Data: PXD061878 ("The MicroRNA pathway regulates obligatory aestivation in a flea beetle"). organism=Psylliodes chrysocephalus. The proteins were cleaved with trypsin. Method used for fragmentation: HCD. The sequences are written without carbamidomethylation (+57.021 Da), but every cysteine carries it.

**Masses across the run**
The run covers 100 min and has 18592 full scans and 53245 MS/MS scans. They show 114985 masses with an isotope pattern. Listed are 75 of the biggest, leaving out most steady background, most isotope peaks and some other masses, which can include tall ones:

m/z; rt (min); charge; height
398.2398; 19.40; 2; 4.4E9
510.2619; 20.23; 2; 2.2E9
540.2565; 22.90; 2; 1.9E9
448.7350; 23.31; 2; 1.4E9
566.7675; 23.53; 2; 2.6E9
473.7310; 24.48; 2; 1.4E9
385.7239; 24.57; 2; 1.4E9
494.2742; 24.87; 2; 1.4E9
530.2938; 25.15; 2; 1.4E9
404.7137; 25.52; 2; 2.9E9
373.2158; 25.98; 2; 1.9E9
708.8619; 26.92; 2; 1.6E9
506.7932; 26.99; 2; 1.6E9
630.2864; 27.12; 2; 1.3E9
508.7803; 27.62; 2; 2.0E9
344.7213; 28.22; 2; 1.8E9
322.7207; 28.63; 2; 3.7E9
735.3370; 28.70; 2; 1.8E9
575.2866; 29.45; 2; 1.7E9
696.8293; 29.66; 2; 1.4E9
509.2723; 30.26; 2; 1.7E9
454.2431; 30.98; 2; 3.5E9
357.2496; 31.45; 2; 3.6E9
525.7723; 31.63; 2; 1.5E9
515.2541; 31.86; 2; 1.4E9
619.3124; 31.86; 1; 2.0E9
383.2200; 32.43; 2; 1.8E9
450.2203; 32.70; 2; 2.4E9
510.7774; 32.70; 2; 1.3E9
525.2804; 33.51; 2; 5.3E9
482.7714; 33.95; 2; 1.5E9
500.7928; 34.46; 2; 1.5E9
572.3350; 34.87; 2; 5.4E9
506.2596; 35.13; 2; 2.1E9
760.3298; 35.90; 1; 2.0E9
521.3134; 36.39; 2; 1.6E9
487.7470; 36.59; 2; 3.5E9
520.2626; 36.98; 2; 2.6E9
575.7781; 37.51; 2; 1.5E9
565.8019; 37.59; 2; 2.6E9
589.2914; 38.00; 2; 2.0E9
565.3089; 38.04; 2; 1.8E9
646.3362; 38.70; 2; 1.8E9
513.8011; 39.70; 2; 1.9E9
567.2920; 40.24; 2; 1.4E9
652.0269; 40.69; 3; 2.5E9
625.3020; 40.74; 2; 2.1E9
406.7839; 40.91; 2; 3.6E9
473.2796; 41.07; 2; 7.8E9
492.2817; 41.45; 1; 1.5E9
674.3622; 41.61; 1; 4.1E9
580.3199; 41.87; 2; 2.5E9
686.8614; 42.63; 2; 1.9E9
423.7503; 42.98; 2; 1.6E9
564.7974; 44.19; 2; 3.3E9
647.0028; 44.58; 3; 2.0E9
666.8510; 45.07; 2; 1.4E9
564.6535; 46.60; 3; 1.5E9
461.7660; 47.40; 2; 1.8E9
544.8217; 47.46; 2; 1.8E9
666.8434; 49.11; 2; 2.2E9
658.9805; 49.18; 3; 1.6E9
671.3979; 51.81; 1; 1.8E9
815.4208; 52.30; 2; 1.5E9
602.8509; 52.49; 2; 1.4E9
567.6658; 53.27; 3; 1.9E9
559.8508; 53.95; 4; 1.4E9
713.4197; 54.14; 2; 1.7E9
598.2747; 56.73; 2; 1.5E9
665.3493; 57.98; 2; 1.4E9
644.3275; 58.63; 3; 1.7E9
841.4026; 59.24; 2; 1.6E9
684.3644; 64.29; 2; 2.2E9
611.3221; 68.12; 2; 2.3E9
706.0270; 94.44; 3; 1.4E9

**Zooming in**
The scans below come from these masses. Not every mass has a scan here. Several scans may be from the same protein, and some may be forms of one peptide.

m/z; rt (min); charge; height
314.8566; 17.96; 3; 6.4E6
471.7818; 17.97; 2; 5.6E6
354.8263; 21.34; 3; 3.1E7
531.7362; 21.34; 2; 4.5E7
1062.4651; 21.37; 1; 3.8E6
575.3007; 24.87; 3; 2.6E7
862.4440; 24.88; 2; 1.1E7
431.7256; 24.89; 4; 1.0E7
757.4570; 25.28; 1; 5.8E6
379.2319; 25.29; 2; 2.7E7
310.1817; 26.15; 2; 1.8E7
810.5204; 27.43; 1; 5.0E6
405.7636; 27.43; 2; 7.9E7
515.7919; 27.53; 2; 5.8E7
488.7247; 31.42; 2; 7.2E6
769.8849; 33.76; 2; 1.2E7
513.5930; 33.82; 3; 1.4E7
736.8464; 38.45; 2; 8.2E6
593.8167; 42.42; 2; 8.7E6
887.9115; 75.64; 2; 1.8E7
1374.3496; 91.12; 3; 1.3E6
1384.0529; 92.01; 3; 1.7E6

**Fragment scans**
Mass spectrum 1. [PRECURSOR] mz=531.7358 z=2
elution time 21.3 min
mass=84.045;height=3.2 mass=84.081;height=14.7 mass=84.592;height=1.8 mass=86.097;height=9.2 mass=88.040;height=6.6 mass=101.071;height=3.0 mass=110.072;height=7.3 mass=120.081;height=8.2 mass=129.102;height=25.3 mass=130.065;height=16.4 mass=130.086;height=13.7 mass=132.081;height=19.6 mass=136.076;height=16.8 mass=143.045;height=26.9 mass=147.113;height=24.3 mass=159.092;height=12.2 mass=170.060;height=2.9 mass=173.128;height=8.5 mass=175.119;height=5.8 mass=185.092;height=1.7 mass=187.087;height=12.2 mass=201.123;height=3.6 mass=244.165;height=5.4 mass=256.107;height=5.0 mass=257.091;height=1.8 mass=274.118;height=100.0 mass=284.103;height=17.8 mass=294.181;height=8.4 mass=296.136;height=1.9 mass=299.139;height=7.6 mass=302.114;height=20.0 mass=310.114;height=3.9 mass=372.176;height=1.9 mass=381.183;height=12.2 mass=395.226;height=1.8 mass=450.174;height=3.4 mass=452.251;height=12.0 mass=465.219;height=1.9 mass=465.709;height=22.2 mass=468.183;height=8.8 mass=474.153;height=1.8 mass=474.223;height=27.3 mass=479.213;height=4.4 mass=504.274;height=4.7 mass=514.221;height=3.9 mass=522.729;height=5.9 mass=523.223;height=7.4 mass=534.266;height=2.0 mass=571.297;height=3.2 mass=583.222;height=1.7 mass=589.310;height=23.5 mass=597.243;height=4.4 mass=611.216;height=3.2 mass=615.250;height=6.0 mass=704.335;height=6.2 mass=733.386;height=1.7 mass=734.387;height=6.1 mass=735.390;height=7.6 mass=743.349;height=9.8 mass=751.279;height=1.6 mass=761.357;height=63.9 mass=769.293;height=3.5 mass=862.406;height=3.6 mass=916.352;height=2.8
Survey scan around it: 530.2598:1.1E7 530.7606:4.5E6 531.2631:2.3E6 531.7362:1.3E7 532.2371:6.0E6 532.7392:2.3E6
Interpreted peaks: 84.08 imm(K-NH3), 88.04 a1, 110.07 imm(H), 120.08 imm(F), 129.10 y1-H2O, 130.09 y1-NH3, 147.11 y1, 159.09 imm(W), 274.12 a2, 284.10 b2-H2O, 294.18 y2, 296.14 int HGT, 302.11 b2, 310.11 int GDH, 372.18 y7-H2O²⁺, 381.18 y7²⁺, 395.23 y3, 452.25 y4, 465.22 y8-H2O²⁺, 465.71 y8-NH3²⁺, 474.22 y8²⁺, 522.73 prec-H2O²⁺, 523.22 prec-NH3²⁺, 571.30 y5-H2O, 583.22 a5, 589.31 y5, 611.22 b5, 704.34 y6, 743.35 y7-H2O, 751.28 b7-H2O, 761.36 y7, 769.29 b7, 916.35 b8
Candidate: DWGDHGTFK
Certainty: 99%
Source protein: Peptidase C1A papain C-terminal domain-containing protein (PSYICH_LOCUS7939, A0A9P0G9G2)

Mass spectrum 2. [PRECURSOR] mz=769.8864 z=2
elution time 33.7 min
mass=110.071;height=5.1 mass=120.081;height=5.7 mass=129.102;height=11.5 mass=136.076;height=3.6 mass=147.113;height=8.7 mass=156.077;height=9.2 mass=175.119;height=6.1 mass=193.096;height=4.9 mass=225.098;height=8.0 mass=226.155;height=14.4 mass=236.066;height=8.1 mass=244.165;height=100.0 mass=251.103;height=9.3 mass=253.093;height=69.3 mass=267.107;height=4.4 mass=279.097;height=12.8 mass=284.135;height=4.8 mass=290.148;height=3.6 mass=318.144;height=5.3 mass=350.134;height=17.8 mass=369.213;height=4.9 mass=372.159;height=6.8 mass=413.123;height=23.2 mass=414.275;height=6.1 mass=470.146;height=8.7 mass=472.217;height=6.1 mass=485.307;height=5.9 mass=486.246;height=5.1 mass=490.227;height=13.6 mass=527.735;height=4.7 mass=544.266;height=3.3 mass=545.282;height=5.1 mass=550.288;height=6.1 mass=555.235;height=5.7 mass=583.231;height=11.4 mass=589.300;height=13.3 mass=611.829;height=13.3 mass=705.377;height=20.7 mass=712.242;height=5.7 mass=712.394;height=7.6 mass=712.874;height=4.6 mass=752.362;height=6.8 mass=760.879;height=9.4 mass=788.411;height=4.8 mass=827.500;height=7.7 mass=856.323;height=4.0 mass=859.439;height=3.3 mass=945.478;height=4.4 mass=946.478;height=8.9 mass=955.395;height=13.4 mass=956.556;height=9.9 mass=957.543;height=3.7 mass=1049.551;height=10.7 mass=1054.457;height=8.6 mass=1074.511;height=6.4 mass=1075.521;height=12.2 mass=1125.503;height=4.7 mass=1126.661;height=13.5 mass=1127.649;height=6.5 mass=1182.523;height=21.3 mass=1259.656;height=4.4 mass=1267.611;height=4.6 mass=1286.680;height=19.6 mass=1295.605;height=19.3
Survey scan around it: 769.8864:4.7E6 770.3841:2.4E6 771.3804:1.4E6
Interpreted peaks: 110.07 imm(H), 129.10 y1-H2O, 147.11 y1, 225.10 a2, 226.16 y2-H2O, 244.17 y2, 253.09 b2, 413.12 b3, 414.28 y4, 470.15 b4, 485.31 y5, 527.74 b10²⁺, 555.24 a5, 583.23 b5, 760.88 prec-H2O²⁺, 827.50 y9, 856.32 b8, 955.40 b9, 1054.46 b10, 1125.50 b11, 1182.52 b12, 1267.61 a13, 1286.68 y13, 1295.61 b13
Candidate: DHCGIESGVVAGIPK
Certainty: 99%
Source protein: Peptidase C1A papain C-terminal domain-containing protein (PSYICH_LOCUS7939, A0A9P0G9G2)

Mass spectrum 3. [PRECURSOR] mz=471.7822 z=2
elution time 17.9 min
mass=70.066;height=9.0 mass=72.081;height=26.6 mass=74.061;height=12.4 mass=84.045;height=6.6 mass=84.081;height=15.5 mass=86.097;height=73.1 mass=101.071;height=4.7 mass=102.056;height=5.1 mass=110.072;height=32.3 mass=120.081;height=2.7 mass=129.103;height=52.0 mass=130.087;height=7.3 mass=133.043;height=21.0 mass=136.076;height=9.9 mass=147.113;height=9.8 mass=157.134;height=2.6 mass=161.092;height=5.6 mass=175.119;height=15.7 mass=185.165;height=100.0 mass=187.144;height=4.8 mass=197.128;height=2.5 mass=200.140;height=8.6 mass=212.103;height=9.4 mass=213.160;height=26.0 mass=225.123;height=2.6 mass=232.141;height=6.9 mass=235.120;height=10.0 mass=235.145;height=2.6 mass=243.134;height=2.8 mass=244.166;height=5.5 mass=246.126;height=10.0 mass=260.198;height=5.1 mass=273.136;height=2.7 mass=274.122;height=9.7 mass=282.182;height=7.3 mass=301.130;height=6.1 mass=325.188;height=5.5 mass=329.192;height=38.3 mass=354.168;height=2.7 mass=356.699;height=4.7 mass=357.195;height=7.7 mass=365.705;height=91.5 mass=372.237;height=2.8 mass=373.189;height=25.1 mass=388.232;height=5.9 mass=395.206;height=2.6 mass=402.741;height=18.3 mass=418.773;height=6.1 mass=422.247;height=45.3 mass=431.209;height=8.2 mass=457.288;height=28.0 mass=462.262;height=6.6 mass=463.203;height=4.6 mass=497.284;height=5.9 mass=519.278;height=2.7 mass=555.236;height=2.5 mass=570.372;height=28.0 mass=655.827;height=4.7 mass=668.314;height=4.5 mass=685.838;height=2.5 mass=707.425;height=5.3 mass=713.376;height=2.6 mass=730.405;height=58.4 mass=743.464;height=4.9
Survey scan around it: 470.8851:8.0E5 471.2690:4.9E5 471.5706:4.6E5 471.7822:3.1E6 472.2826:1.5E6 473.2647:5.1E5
Interpreted peaks: 70.07 imm(P), 72.08 imm(V), 84.08 imm(K-NH3), 86.10 imm(L/I), 133.04 imm(C(cam)), 175.12 y1, 185.17 a2, 213.16 b2, 232.14 y2, 246.13 int IC-CO, 274.12 int IC, 329.19 y3, 357.20 y6-NH3²⁺, 365.71 y6²⁺, 373.19 b3, 422.25 y7²⁺, 457.29 y4, 570.37 y5, 713.38 y6-NH3, 730.41 y6
Candidate: VICLKPGR
Certainty: 99%
Source protein: Large ribosomal subunit protein uL13 (PSYICH_LOCUS9461, A0A9P0GGL5)

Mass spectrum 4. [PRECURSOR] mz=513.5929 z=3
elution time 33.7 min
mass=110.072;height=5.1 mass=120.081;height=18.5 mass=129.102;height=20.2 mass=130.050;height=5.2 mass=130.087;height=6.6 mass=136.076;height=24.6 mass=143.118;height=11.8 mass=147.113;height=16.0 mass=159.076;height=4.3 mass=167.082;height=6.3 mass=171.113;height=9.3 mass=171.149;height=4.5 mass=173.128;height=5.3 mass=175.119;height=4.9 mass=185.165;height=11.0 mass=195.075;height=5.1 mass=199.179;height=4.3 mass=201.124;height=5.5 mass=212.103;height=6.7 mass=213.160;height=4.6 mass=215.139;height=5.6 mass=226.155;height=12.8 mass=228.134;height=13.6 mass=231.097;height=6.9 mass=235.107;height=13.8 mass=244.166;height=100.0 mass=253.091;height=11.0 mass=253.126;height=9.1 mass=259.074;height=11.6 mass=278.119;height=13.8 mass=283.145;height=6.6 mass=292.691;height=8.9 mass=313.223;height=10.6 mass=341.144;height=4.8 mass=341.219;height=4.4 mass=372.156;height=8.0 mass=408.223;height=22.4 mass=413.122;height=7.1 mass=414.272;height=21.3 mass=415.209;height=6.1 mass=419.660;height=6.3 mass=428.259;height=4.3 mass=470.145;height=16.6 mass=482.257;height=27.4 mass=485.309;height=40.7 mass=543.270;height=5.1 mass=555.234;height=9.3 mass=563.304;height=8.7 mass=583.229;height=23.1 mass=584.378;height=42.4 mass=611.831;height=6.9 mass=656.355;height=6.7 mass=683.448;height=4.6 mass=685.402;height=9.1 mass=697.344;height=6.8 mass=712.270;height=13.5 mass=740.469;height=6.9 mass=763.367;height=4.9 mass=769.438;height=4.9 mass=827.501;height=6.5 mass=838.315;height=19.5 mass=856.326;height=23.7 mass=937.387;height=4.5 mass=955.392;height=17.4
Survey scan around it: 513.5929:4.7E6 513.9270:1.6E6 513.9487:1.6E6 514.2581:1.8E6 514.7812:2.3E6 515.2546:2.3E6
The same neutral mass as scan 2, at another charge and at about the same time. Shared peaks include scan 2's b5, b8, b9, y1, y2, y4, y5 and y9.
Interpreted peaks: 110.07 imm(H), 129.10 y1-H2O, 130.09 y1-NH3, 143.12 int GI-CO, 147.11 y1, 171.11 int GI, 226.16 y2-H2O, 228.13 int VAG, 244.17 y2, 253.09 b2, 292.69 y6²⁺, 341.22 int VAGI, 413.12 b3, 414.27 y4, 419.66 b8-H2O²⁺, 470.15 b4, 485.31 y5, 555.23 a5, 583.23 b5, 584.38 y6, 683.45 y7, 712.27 b6, 740.47 y8, 827.50 y9, 838.32 b8-H2O, 856.33 b8, 937.39 b9-H2O, 955.39 b9
Candidate: DHCGIESGVVAGIPK
Certainty: 99%
Source protein: Peptidase C1A papain C-terminal domain-containing protein (PSYICH_LOCUS7939, A0A9P0G9G2)

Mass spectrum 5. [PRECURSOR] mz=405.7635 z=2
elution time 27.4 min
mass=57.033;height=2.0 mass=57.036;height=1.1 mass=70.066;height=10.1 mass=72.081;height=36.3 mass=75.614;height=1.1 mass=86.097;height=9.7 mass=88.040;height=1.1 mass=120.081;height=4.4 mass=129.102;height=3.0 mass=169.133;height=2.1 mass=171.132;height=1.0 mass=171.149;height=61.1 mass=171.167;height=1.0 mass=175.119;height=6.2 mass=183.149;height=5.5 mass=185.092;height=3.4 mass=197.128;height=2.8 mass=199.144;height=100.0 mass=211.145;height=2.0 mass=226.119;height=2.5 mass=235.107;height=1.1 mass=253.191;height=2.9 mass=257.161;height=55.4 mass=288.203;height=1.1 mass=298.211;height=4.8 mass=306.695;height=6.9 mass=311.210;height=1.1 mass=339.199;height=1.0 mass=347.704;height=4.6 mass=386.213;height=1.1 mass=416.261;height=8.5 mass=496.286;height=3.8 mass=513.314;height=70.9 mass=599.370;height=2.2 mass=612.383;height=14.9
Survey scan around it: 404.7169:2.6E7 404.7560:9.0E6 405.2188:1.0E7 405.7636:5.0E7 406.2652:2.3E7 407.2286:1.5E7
Interpreted peaks: 70.07 imm(P), 72.08 imm(V), 86.10 imm(L/I), 169.13 int VP-CO, 171.15 a2, 175.12 y1, 197.13 int VP, 199.14 b2, 226.12 int PGA, 257.16 y5²⁺, 288.20 y2, 298.21 b3, 306.70 y6²⁺, 416.26 y4, 496.29 y5-NH3, 513.31 y5, 612.38 y6
Candidate: VVVPGALR
Certainty: 99%
Source protein: Large ribosomal subunit protein uL13 (PSYICH_LOCUS9461, A0A9P0GGL5)

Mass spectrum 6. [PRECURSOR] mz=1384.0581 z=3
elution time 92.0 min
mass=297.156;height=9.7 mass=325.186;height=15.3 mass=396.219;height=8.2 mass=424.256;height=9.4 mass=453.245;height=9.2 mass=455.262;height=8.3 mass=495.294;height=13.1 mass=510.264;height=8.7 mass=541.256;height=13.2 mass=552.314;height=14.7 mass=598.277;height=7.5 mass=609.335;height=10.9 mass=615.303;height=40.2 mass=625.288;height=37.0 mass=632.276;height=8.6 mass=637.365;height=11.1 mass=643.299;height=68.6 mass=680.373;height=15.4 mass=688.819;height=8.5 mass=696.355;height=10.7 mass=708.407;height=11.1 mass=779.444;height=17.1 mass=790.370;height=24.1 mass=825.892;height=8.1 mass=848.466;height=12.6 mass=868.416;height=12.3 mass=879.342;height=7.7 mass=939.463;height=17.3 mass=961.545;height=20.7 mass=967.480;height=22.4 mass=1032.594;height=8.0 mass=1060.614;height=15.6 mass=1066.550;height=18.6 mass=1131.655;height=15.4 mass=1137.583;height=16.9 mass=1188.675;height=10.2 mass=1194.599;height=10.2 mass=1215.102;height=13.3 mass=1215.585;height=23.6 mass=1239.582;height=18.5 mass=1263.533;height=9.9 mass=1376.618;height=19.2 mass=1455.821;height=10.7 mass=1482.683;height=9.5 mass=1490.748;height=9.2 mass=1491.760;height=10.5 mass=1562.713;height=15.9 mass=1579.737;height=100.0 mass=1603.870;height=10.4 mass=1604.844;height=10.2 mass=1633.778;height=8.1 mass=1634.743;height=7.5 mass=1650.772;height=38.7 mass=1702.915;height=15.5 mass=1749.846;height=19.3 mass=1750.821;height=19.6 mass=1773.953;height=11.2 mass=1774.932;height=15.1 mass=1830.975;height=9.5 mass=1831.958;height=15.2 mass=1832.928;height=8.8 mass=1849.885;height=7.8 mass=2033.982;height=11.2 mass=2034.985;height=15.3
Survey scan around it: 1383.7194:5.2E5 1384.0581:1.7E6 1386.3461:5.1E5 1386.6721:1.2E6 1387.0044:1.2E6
Interpreted peaks: no assignments
Candidate: unknown

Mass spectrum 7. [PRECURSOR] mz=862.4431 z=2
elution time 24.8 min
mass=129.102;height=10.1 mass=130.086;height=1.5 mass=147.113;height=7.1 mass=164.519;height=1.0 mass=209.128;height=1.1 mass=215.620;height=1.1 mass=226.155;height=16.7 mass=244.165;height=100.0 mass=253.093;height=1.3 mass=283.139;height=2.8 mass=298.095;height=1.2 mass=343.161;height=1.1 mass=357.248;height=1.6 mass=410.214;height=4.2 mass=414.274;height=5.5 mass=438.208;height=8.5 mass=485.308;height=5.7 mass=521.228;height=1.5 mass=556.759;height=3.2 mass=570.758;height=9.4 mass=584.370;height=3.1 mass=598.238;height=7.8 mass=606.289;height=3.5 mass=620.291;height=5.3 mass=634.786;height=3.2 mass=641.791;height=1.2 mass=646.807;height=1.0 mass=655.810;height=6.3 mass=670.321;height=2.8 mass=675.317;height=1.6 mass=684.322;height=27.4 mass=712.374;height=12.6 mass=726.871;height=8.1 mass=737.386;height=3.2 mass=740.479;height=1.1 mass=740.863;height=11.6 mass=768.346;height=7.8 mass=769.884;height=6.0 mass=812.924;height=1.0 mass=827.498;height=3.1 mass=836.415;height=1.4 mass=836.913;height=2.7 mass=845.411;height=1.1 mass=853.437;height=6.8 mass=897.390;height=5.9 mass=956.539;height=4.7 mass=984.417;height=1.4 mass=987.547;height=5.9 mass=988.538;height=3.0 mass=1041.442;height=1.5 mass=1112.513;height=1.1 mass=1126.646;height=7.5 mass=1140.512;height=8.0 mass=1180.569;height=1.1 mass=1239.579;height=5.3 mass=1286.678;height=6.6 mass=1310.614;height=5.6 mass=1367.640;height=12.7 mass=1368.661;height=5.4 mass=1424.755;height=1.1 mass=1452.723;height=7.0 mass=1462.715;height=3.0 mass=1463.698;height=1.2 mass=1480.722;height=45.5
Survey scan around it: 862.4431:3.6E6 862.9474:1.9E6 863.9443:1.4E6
Relative to scan 2, this peptide measures about 185.11 Da heavier. Recurring here: scan 2's y1, y2, y4, y5, y9 and y13. Shifted by that mass: scan 2's b2 to 438.21 (b4 here), b3 to 598.24 (b5 here), b5 to 768.35 (b7 here), b8 to 1041.44 (b10 here), b9 to 1140.51 (b11 here).
Interpreted peaks: 129.10 y1-H2O, 130.09 y1-NH3, 147.11 y1, 226.16 y2-H2O, 244.17 y2, 253.09 int DH, 283.14 b3-H2O, 298.10 int HC, 357.25 y3, 410.21 a4, 414.27 y4, 438.21 b4, 485.31 y5, 521.23 b10²⁺, 570.76 b11²⁺, 584.37 y6, 598.24 b5, 620.29 b12²⁺, 646.81 b13-H2O²⁺, 655.81 b13²⁺, 675.32 b14-H2O²⁺, 684.32 b14²⁺, 712.37 y14²⁺, 740.86 b15²⁺, 768.35 b7, 769.88 y15²⁺, 827.50 y9, 853.44 prec-H2O²⁺, 897.39 b8, 956.54 y10, 984.42 b9, 1041.44 b10, 1112.51 a11, 1126.65 y12, 1140.51 b11, 1239.58 b12, 1286.68 y13, 1310.61 b13, 1367.64 b14, 1452.72 a15, 1462.72 b15-H2O, 1463.70 b15-NH3, 1480.72 b15
Candidate: GKDHCGIESGVVAGIPK
Certainty: 99%
Source protein: Peptidase C1A papain C-terminal domain-containing protein (PSYICH_LOCUS7939, A0A9P0G9G2)

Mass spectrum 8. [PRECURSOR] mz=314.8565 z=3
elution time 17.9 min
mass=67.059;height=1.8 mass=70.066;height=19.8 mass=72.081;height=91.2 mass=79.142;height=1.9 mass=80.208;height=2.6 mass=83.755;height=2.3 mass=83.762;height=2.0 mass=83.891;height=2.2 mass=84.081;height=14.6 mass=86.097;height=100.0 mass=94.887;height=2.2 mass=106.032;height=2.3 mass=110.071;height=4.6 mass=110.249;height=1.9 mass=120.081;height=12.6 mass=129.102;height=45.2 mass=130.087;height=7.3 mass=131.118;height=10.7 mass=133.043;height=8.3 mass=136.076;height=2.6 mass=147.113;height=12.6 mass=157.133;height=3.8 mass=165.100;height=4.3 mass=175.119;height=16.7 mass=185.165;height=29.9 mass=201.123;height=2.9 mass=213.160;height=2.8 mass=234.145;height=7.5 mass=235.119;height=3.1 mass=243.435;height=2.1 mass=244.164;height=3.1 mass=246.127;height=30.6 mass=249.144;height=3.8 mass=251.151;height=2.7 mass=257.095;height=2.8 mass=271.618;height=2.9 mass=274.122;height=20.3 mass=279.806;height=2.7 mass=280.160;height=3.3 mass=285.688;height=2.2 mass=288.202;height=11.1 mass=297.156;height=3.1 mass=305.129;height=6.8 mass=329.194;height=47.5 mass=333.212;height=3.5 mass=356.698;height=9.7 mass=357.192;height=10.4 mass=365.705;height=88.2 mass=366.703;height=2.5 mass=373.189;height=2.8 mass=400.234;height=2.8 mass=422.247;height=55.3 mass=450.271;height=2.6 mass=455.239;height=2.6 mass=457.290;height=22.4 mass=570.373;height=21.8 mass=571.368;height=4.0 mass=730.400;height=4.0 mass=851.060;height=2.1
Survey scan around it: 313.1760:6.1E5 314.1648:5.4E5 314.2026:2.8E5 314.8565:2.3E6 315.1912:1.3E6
The same neutral mass as scan 3, at another charge and at about the same time. The peaks in common include scan 3's b3, y1, y3, y4, y5, y6, y6²⁺ and y7²⁺.
Interpreted peaks: 70.07 imm(P), 72.08 imm(V), 84.08 imm(K-NH3), 86.10 imm(L/I), 133.04 imm(C(cam)), 165.10 y3²⁺, 175.12 y1, 185.17 a2, 213.16 b2, 246.13 int IC-CO, 274.12 int IC, 285.69 y5²⁺, 329.19 y3, 357.19 y6-NH3²⁺, 365.71 y6²⁺, 373.19 b3, 422.25 y7²⁺, 457.29 y4, 570.37 y5, 730.40 y6
Candidate: VICLKPGR
Certainty: 99%
Source protein: Large ribosomal subunit protein uL13 (PSYICH_LOCUS9461, A0A9P0GGL5)

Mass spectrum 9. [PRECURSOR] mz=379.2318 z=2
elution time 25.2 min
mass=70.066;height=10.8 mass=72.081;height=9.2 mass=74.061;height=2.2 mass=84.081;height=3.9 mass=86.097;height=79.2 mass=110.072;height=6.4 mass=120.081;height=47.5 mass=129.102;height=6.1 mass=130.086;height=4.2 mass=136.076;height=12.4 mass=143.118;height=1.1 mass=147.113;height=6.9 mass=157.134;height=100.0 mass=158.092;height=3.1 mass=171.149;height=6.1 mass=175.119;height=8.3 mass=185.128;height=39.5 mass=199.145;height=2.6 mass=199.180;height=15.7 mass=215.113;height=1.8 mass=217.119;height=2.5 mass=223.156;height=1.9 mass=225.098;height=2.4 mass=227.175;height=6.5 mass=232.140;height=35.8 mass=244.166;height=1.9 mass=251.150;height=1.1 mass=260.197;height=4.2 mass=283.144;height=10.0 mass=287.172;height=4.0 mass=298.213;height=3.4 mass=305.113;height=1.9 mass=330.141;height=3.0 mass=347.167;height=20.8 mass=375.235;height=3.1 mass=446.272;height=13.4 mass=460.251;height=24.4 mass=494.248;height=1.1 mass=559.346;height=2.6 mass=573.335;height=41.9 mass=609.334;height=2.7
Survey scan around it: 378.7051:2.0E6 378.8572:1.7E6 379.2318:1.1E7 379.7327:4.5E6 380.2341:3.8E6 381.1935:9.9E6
Interpreted peaks: 86.10 imm(L/I), 157.13 a2, 158.09 y1-NH3, 175.12 y1, 185.13 b2, 199.18 int IL-CO, 215.11 y2-NH3, 227.18 int IL, 232.14 y2, 287.17 y5²⁺, 298.21 b3, 330.14 y3-NH3, 347.17 y3, 460.25 y4, 573.34 y5
Candidate: AILIDGR
Certainty: 98%
Source protein: Large ribosomal subunit protein uL13 (PSYICH_LOCUS9461, A0A9P0GGL5)

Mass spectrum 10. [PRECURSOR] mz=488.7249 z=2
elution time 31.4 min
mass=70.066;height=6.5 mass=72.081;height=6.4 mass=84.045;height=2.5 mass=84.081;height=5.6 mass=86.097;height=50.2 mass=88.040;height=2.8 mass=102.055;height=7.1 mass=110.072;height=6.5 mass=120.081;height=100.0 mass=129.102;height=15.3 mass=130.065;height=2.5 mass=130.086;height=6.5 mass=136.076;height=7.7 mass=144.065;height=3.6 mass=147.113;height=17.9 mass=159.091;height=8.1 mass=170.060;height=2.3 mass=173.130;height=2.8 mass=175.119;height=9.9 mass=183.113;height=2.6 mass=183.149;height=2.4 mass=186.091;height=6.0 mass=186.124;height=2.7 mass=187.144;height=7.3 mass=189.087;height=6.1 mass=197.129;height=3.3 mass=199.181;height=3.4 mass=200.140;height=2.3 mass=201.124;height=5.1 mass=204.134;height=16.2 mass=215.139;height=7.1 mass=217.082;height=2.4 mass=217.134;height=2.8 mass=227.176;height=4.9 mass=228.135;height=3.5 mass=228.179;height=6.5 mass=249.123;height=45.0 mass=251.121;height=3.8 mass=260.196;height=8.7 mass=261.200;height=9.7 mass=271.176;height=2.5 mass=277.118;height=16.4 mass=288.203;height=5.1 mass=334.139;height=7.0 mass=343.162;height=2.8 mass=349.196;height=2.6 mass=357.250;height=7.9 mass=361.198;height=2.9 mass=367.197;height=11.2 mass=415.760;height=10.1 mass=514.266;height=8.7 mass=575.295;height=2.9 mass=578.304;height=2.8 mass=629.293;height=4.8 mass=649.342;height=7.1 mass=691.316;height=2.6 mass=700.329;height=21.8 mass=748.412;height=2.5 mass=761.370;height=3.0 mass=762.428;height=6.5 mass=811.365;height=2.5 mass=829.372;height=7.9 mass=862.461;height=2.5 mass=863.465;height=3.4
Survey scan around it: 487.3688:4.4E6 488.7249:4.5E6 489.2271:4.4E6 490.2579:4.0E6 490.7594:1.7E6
Interpreted peaks: 84.05 imm(E-H2O), 84.08 imm(K-NH3), 88.04 imm(D), 102.06 imm(E), 120.08 imm(F), 129.10 y1-H2O, 130.09 y1-NH3, 136.08 imm(Y), 147.11 y1, 186.12 y2-H2O, 204.13 y2, 249.12 a2, 277.12 b2, 334.14 int ADF, 367.20 y3, 514.27 y4, 629.29 y5, 700.33 y6, 811.37 y7-H2O, 829.37 y7
Candidate: FEADFYGK
Certainty: 99%
Source protein: Riboflavin kinase (PSYICH_LOCUS2829, A0A9P0CFX1)

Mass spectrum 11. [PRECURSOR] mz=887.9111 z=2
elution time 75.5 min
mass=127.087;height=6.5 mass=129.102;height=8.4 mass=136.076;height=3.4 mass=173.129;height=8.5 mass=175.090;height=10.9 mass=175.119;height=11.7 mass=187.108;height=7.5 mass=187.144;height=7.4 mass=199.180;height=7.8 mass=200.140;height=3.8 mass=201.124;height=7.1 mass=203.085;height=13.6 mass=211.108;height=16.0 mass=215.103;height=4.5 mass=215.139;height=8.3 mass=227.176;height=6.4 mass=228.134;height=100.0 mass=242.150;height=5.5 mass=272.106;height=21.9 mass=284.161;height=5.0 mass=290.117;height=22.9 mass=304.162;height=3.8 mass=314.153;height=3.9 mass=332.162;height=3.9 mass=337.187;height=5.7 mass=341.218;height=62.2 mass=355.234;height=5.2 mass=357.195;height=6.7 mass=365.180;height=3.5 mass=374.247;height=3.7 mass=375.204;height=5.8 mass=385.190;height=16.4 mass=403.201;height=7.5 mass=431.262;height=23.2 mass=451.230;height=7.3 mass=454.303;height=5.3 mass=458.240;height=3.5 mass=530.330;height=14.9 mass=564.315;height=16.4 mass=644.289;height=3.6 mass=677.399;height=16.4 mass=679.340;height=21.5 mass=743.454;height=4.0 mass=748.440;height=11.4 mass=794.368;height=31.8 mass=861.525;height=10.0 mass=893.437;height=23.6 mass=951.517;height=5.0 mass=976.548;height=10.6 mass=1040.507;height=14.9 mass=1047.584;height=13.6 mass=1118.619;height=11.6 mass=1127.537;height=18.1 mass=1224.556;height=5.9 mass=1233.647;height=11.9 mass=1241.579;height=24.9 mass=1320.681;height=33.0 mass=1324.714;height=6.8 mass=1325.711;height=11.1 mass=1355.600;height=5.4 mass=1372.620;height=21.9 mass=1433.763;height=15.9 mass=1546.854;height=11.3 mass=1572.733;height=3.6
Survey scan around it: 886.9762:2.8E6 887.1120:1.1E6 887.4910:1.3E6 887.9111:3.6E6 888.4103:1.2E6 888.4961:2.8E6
Interpreted peaks: no assignments
Candidate: none found
Seems to contain ions of: VQLLSDAADLAFVGNLK [z=2] - 228.13 b2, 341.22 b3, 431.26 y4, 454.30 b4, 530.33 y5, 677.40 y6, 748.44 y7, 861.53 y8, 976.55 y9, 1047.58 y10, 1118.62 y11, 1233.65 y12, 1320.68 y13, 1433.76 y14, 1546.85 y15

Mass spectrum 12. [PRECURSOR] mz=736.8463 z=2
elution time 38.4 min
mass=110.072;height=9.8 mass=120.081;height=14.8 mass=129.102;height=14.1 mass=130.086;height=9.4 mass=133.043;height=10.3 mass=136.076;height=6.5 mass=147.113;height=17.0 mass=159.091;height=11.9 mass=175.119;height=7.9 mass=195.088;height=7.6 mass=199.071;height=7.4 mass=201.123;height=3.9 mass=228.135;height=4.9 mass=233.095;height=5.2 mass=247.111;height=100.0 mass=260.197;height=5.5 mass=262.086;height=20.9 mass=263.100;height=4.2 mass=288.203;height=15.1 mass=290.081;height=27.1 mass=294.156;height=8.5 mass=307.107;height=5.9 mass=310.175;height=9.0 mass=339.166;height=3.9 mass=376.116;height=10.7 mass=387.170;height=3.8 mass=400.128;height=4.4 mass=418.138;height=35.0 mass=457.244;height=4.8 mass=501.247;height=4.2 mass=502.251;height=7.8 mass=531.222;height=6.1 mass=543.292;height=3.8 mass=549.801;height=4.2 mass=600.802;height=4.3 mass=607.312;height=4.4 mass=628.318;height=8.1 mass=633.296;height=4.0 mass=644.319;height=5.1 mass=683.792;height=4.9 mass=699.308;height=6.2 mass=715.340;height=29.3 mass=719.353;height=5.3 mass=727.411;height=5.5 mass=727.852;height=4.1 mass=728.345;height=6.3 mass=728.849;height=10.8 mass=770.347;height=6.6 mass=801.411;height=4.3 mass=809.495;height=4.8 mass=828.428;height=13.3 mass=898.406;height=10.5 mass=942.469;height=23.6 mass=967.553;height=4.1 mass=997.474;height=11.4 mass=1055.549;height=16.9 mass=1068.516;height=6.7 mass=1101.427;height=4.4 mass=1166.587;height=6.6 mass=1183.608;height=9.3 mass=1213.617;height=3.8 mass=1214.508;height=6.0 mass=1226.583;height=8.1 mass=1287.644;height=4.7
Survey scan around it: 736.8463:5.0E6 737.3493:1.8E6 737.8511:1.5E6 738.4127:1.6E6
Interpreted peaks: 120.08 imm(F), 129.10 y1-H2O, 130.09 y1-NH3, 133.04 a1, 136.08 imm(Y), 147.11 y1, 201.12 int IS, 228.14 int LN, 262.09 a2, 290.08 b2, 310.18 y2, 400.13 b3-H2O, 418.14 b3, 457.24 y3, 531.22 b4, 715.34 y6, 828.43 y7, 942.47 y8, 1055.55 y9, 1166.59 y10-NH3, 1183.61 y10
Candidate: CEQLNISGNFYK
Certainty: 99%
Source protein: Large ribosomal subunit protein uL13 (PSYICH_LOCUS9461, A0A9P0GGL5)
Probably mixed in: MEDMSAHADLLLK [z=2] - 260.20 y2, 376.12 b3, 967.55 y9, 1101.43 b10, 1213.62 y11

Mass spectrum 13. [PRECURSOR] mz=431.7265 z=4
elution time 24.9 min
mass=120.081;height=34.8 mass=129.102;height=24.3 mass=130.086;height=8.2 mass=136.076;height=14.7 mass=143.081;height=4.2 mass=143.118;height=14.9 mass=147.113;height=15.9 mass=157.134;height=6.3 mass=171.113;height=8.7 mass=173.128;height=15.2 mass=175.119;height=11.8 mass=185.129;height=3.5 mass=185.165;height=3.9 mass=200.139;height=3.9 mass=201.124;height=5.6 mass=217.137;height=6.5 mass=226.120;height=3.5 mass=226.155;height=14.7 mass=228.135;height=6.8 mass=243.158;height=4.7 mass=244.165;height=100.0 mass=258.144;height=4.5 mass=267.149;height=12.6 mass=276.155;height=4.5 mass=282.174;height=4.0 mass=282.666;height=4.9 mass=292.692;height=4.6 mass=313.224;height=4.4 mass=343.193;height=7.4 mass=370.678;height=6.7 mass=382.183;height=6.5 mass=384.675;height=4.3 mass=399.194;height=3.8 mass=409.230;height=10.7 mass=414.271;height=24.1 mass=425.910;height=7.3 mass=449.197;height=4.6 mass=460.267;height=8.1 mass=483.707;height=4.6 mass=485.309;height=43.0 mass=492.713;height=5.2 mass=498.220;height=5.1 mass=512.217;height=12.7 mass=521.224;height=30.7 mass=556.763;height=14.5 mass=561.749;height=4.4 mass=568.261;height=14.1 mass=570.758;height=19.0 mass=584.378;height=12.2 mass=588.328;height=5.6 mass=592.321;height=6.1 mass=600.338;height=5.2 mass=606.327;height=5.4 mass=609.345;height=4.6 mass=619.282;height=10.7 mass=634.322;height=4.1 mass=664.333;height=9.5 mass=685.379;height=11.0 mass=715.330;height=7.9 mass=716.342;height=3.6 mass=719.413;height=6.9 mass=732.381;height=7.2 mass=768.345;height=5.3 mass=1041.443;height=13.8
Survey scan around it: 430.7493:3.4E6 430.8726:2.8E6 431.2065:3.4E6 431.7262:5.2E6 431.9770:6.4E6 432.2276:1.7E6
The same neutral mass as scan 7, in a different charge state and at about the same time. Recurring here: scan 7's b10, b10²⁺, b11²⁺, y1, y2, y4, y5 and y6.
Interpreted peaks: 129.10 y1-H2O, 130.09 y1-NH3, 143.12 int GI-CO, 147.11 y1, 171.11 int GI, 226.16 y2-H2O, 228.14 int VAG, 243.16 y5²⁺, 244.17 y2, 292.69 y6²⁺, 384.68 b7²⁺, 414.27 y4, 449.20 b8²⁺, 483.71 b9-H2O²⁺, 485.31 y5, 492.71 b9²⁺, 512.22 b10-H2O²⁺, 521.22 b10²⁺, 561.75 b11-H2O²⁺, 570.76 b11²⁺, 584.38 y6, 768.35 b7, 1041.44 b10
Candidate: GKDHCGIESGVVAGIPK
Certainty: 99%
Source protein: Peptidase C1A papain C-terminal domain-containing protein (PSYICH_LOCUS7939, A0A9P0G9G2)

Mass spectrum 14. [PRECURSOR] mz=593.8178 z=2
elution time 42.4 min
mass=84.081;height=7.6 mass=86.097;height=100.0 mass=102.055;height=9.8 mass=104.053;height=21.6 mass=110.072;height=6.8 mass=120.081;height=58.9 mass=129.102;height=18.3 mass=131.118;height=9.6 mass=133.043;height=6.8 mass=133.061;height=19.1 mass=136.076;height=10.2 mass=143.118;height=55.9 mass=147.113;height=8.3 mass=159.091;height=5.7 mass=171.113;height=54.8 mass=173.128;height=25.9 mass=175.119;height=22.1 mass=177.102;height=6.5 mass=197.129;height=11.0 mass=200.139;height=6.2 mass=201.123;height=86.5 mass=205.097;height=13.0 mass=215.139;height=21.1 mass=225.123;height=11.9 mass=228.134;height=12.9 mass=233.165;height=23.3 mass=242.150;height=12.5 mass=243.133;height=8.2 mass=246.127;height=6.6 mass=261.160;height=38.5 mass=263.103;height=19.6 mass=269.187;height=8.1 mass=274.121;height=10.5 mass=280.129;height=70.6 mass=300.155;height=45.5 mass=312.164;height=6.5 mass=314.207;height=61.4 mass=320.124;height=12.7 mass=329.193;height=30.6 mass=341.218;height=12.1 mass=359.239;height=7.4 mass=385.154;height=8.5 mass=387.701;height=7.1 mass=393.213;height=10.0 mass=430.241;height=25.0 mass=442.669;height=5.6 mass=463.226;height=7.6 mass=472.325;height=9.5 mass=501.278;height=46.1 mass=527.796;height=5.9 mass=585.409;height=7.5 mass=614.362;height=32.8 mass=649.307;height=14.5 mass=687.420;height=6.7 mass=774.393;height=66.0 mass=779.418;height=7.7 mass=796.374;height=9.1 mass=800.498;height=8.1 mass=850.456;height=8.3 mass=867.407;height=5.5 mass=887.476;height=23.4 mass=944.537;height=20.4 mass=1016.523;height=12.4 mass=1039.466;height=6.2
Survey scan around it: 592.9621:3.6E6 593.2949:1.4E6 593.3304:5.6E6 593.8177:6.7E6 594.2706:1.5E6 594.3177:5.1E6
Interpreted peaks: 86.10 imm(L/I), 102.06 imm(E), 133.04 imm(C(cam)), 143.12 a2, 171.11 b2, 175.12 y1, 300.16 b3, 312.16 y3-NH3, 329.19 y3, 387.70 y7²⁺, 430.24 y4, 501.28 y5, 614.36 y6, 774.39 y7, 887.48 y8, 1016.52 y9
Candidate: GIEICIATPGR
Certainty: 99%
Source protein: RNA helicase (PSYICH_LOCUS13022, A0A9P0GH16)

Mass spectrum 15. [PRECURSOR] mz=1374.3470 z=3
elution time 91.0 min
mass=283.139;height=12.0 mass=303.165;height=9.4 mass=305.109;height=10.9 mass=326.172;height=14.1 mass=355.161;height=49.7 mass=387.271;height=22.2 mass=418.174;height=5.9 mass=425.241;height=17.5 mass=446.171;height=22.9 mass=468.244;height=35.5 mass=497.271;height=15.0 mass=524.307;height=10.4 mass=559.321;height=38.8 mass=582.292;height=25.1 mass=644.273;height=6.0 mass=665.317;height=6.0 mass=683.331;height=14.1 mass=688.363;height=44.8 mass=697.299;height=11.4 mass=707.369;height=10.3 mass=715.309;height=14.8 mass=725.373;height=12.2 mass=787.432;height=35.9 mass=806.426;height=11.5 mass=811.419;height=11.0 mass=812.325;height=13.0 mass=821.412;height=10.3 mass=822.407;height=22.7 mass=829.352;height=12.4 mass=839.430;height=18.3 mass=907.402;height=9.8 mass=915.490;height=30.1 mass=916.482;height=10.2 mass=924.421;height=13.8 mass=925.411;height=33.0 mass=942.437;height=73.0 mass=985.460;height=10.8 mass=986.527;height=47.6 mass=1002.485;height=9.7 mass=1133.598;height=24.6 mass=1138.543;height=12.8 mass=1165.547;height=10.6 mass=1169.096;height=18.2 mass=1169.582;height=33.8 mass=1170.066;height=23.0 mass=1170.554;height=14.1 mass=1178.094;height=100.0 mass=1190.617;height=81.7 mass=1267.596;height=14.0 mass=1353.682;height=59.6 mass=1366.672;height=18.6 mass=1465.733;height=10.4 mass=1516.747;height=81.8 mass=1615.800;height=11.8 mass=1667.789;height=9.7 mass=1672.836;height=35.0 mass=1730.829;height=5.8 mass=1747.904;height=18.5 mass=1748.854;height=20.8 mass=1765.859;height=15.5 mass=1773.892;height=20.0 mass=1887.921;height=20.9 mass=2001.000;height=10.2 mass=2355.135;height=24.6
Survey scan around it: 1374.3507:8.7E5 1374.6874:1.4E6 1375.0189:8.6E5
Interpreted peaks: 326.17 int PVE, 355.16 int PQE, 387.27 y3, 418.17 a4, 425.24 int PVEV, 446.17 b4, 468.24 int PQEL, 497.27 int PTANL, 524.31 int PVEVV, 559.32 y5, 582.29 int PQELN, 644.27 b6, 688.36 y6, 697.30 b7-H2O, 715.31 b7, 787.43 y7, 812.33 b8-NH3, 829.35 b8, 915.49 y8, 924.42 b9-H2O, 925.41 b9-NH3, 942.44 b9, 986.53 y9, 1133.60 y10, 1138.54 b11, 1169.58 y21-NH3²⁺, 1178.09 y21²⁺, 1190.62 y11, 1267.60 b12, 1353.68 y12, 1366.67 b13, 1465.73 b14, 1516.75 y13, 1615.80 y14, 1667.79 b16, 1672.84 y15, 1748.85 b17-H2O, 1773.89 y16, 1887.92 y17, 2001.00 y18, 2355.14 y21
Candidate: DLGCPTANLPVEVVN[Deamidated]SVPQELNTGVYYGFAQVEGDIVR
Certainty: 70%
Close rivals: DLGCPTANLPVEVVNSVPQELNTGVYYGFAQVEGDIVR isolated at M+1, 15%
Source protein: Riboflavin kinase (PSYICH_LOCUS2829, A0A9P0CFX1)

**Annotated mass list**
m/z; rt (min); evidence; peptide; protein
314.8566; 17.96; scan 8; VICLKPGR; Large ribosomal subunit protein uL13 (A0A9P0GGL5)
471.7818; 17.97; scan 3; VICLKPGR; Large ribosomal subunit protein uL13 (A0A9P0GGL5)
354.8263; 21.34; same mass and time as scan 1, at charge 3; DWGDHGTFK; Peptidase C1A papain C-terminal domain-containing protein (A0A9P0G9G2)
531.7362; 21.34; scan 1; DWGDHGTFK; Peptidase C1A papain C-terminal domain-containing protein (A0A9P0G9G2)
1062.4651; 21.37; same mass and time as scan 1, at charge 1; DWGDHGTFK; Peptidase C1A papain C-terminal domain-containing protein (A0A9P0G9G2)
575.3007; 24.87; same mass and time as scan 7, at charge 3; GKDHCGIESGVVAGIPK; Peptidase C1A papain C-terminal domain-containing protein (A0A9P0G9G2)
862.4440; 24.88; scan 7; GKDHCGIESGVVAGIPK; Peptidase C1A papain C-terminal domain-containing protein (A0A9P0G9G2)
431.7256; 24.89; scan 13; GKDHCGIESGVVAGIPK; Peptidase C1A papain C-terminal domain-containing protein (A0A9P0G9G2)
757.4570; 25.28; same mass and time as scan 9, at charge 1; AILIDGR; Large ribosomal subunit protein uL13 (A0A9P0GGL5)
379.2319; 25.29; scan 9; AILIDGR; Large ribosomal subunit protein uL13 (A0A9P0GGL5)
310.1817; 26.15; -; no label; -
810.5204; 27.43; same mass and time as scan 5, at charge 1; VVVPGALR; Large ribosomal subunit protein uL13 (A0A9P0GGL5)
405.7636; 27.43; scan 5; VVVPGALR; Large ribosomal subunit protein uL13 (A0A9P0GGL5)
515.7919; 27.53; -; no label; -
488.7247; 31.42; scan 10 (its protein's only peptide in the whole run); FEADFYGK; Riboflavin kinase (A0A9P0CFX1) (rests on one peptide)
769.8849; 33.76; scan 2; DHCGIESGVVAGIPK; Peptidase C1A papain C-terminal domain-containing protein (A0A9P0G9G2)
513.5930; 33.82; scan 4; DHCGIESGVVAGIPK; Peptidase C1A papain C-terminal domain-containing protein (A0A9P0G9G2)
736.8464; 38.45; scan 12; CEQLNISGNFYK; Large ribosomal subunit protein uL13 (A0A9P0GGL5)
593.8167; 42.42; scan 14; GIEICIATPGR; RNA helicase (A0A9P0GH16)
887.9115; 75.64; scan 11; no label; -
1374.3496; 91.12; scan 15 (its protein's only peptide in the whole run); DLGCPTANLPVEVVN[Deamidated]SVPQELNTGVYYGFAQVEGDIVR (uncertain); Riboflavin kinase (A0A9P0CFX1) (rests on one peptide)
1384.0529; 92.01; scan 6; no label; -

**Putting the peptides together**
- Scans 1, 2, 4, 7 and 13: 3 peptides of Peptidase C1A papain C-terminal domain-containing protein (PSYICH_LOCUS7939, A0A9P0G9G2). These scans cover residues 306-314 and 318-334 of its 334 residues.
- Scans 3, 5, 8, 9 and 12: 4 peptides of Large ribosomal subunit protein uL13 (PSYICH_LOCUS9461, A0A9P0GGL5). These scans cover residues 8-14, 40-51 and 120-135 of its 204 residues.
- Scans 10 and 15: 2 peptides of Riboflavin kinase (PSYICH_LOCUS2829, A0A9P0CFX1). These scans cover residues 23-60 and 87-94 of its 147 residues.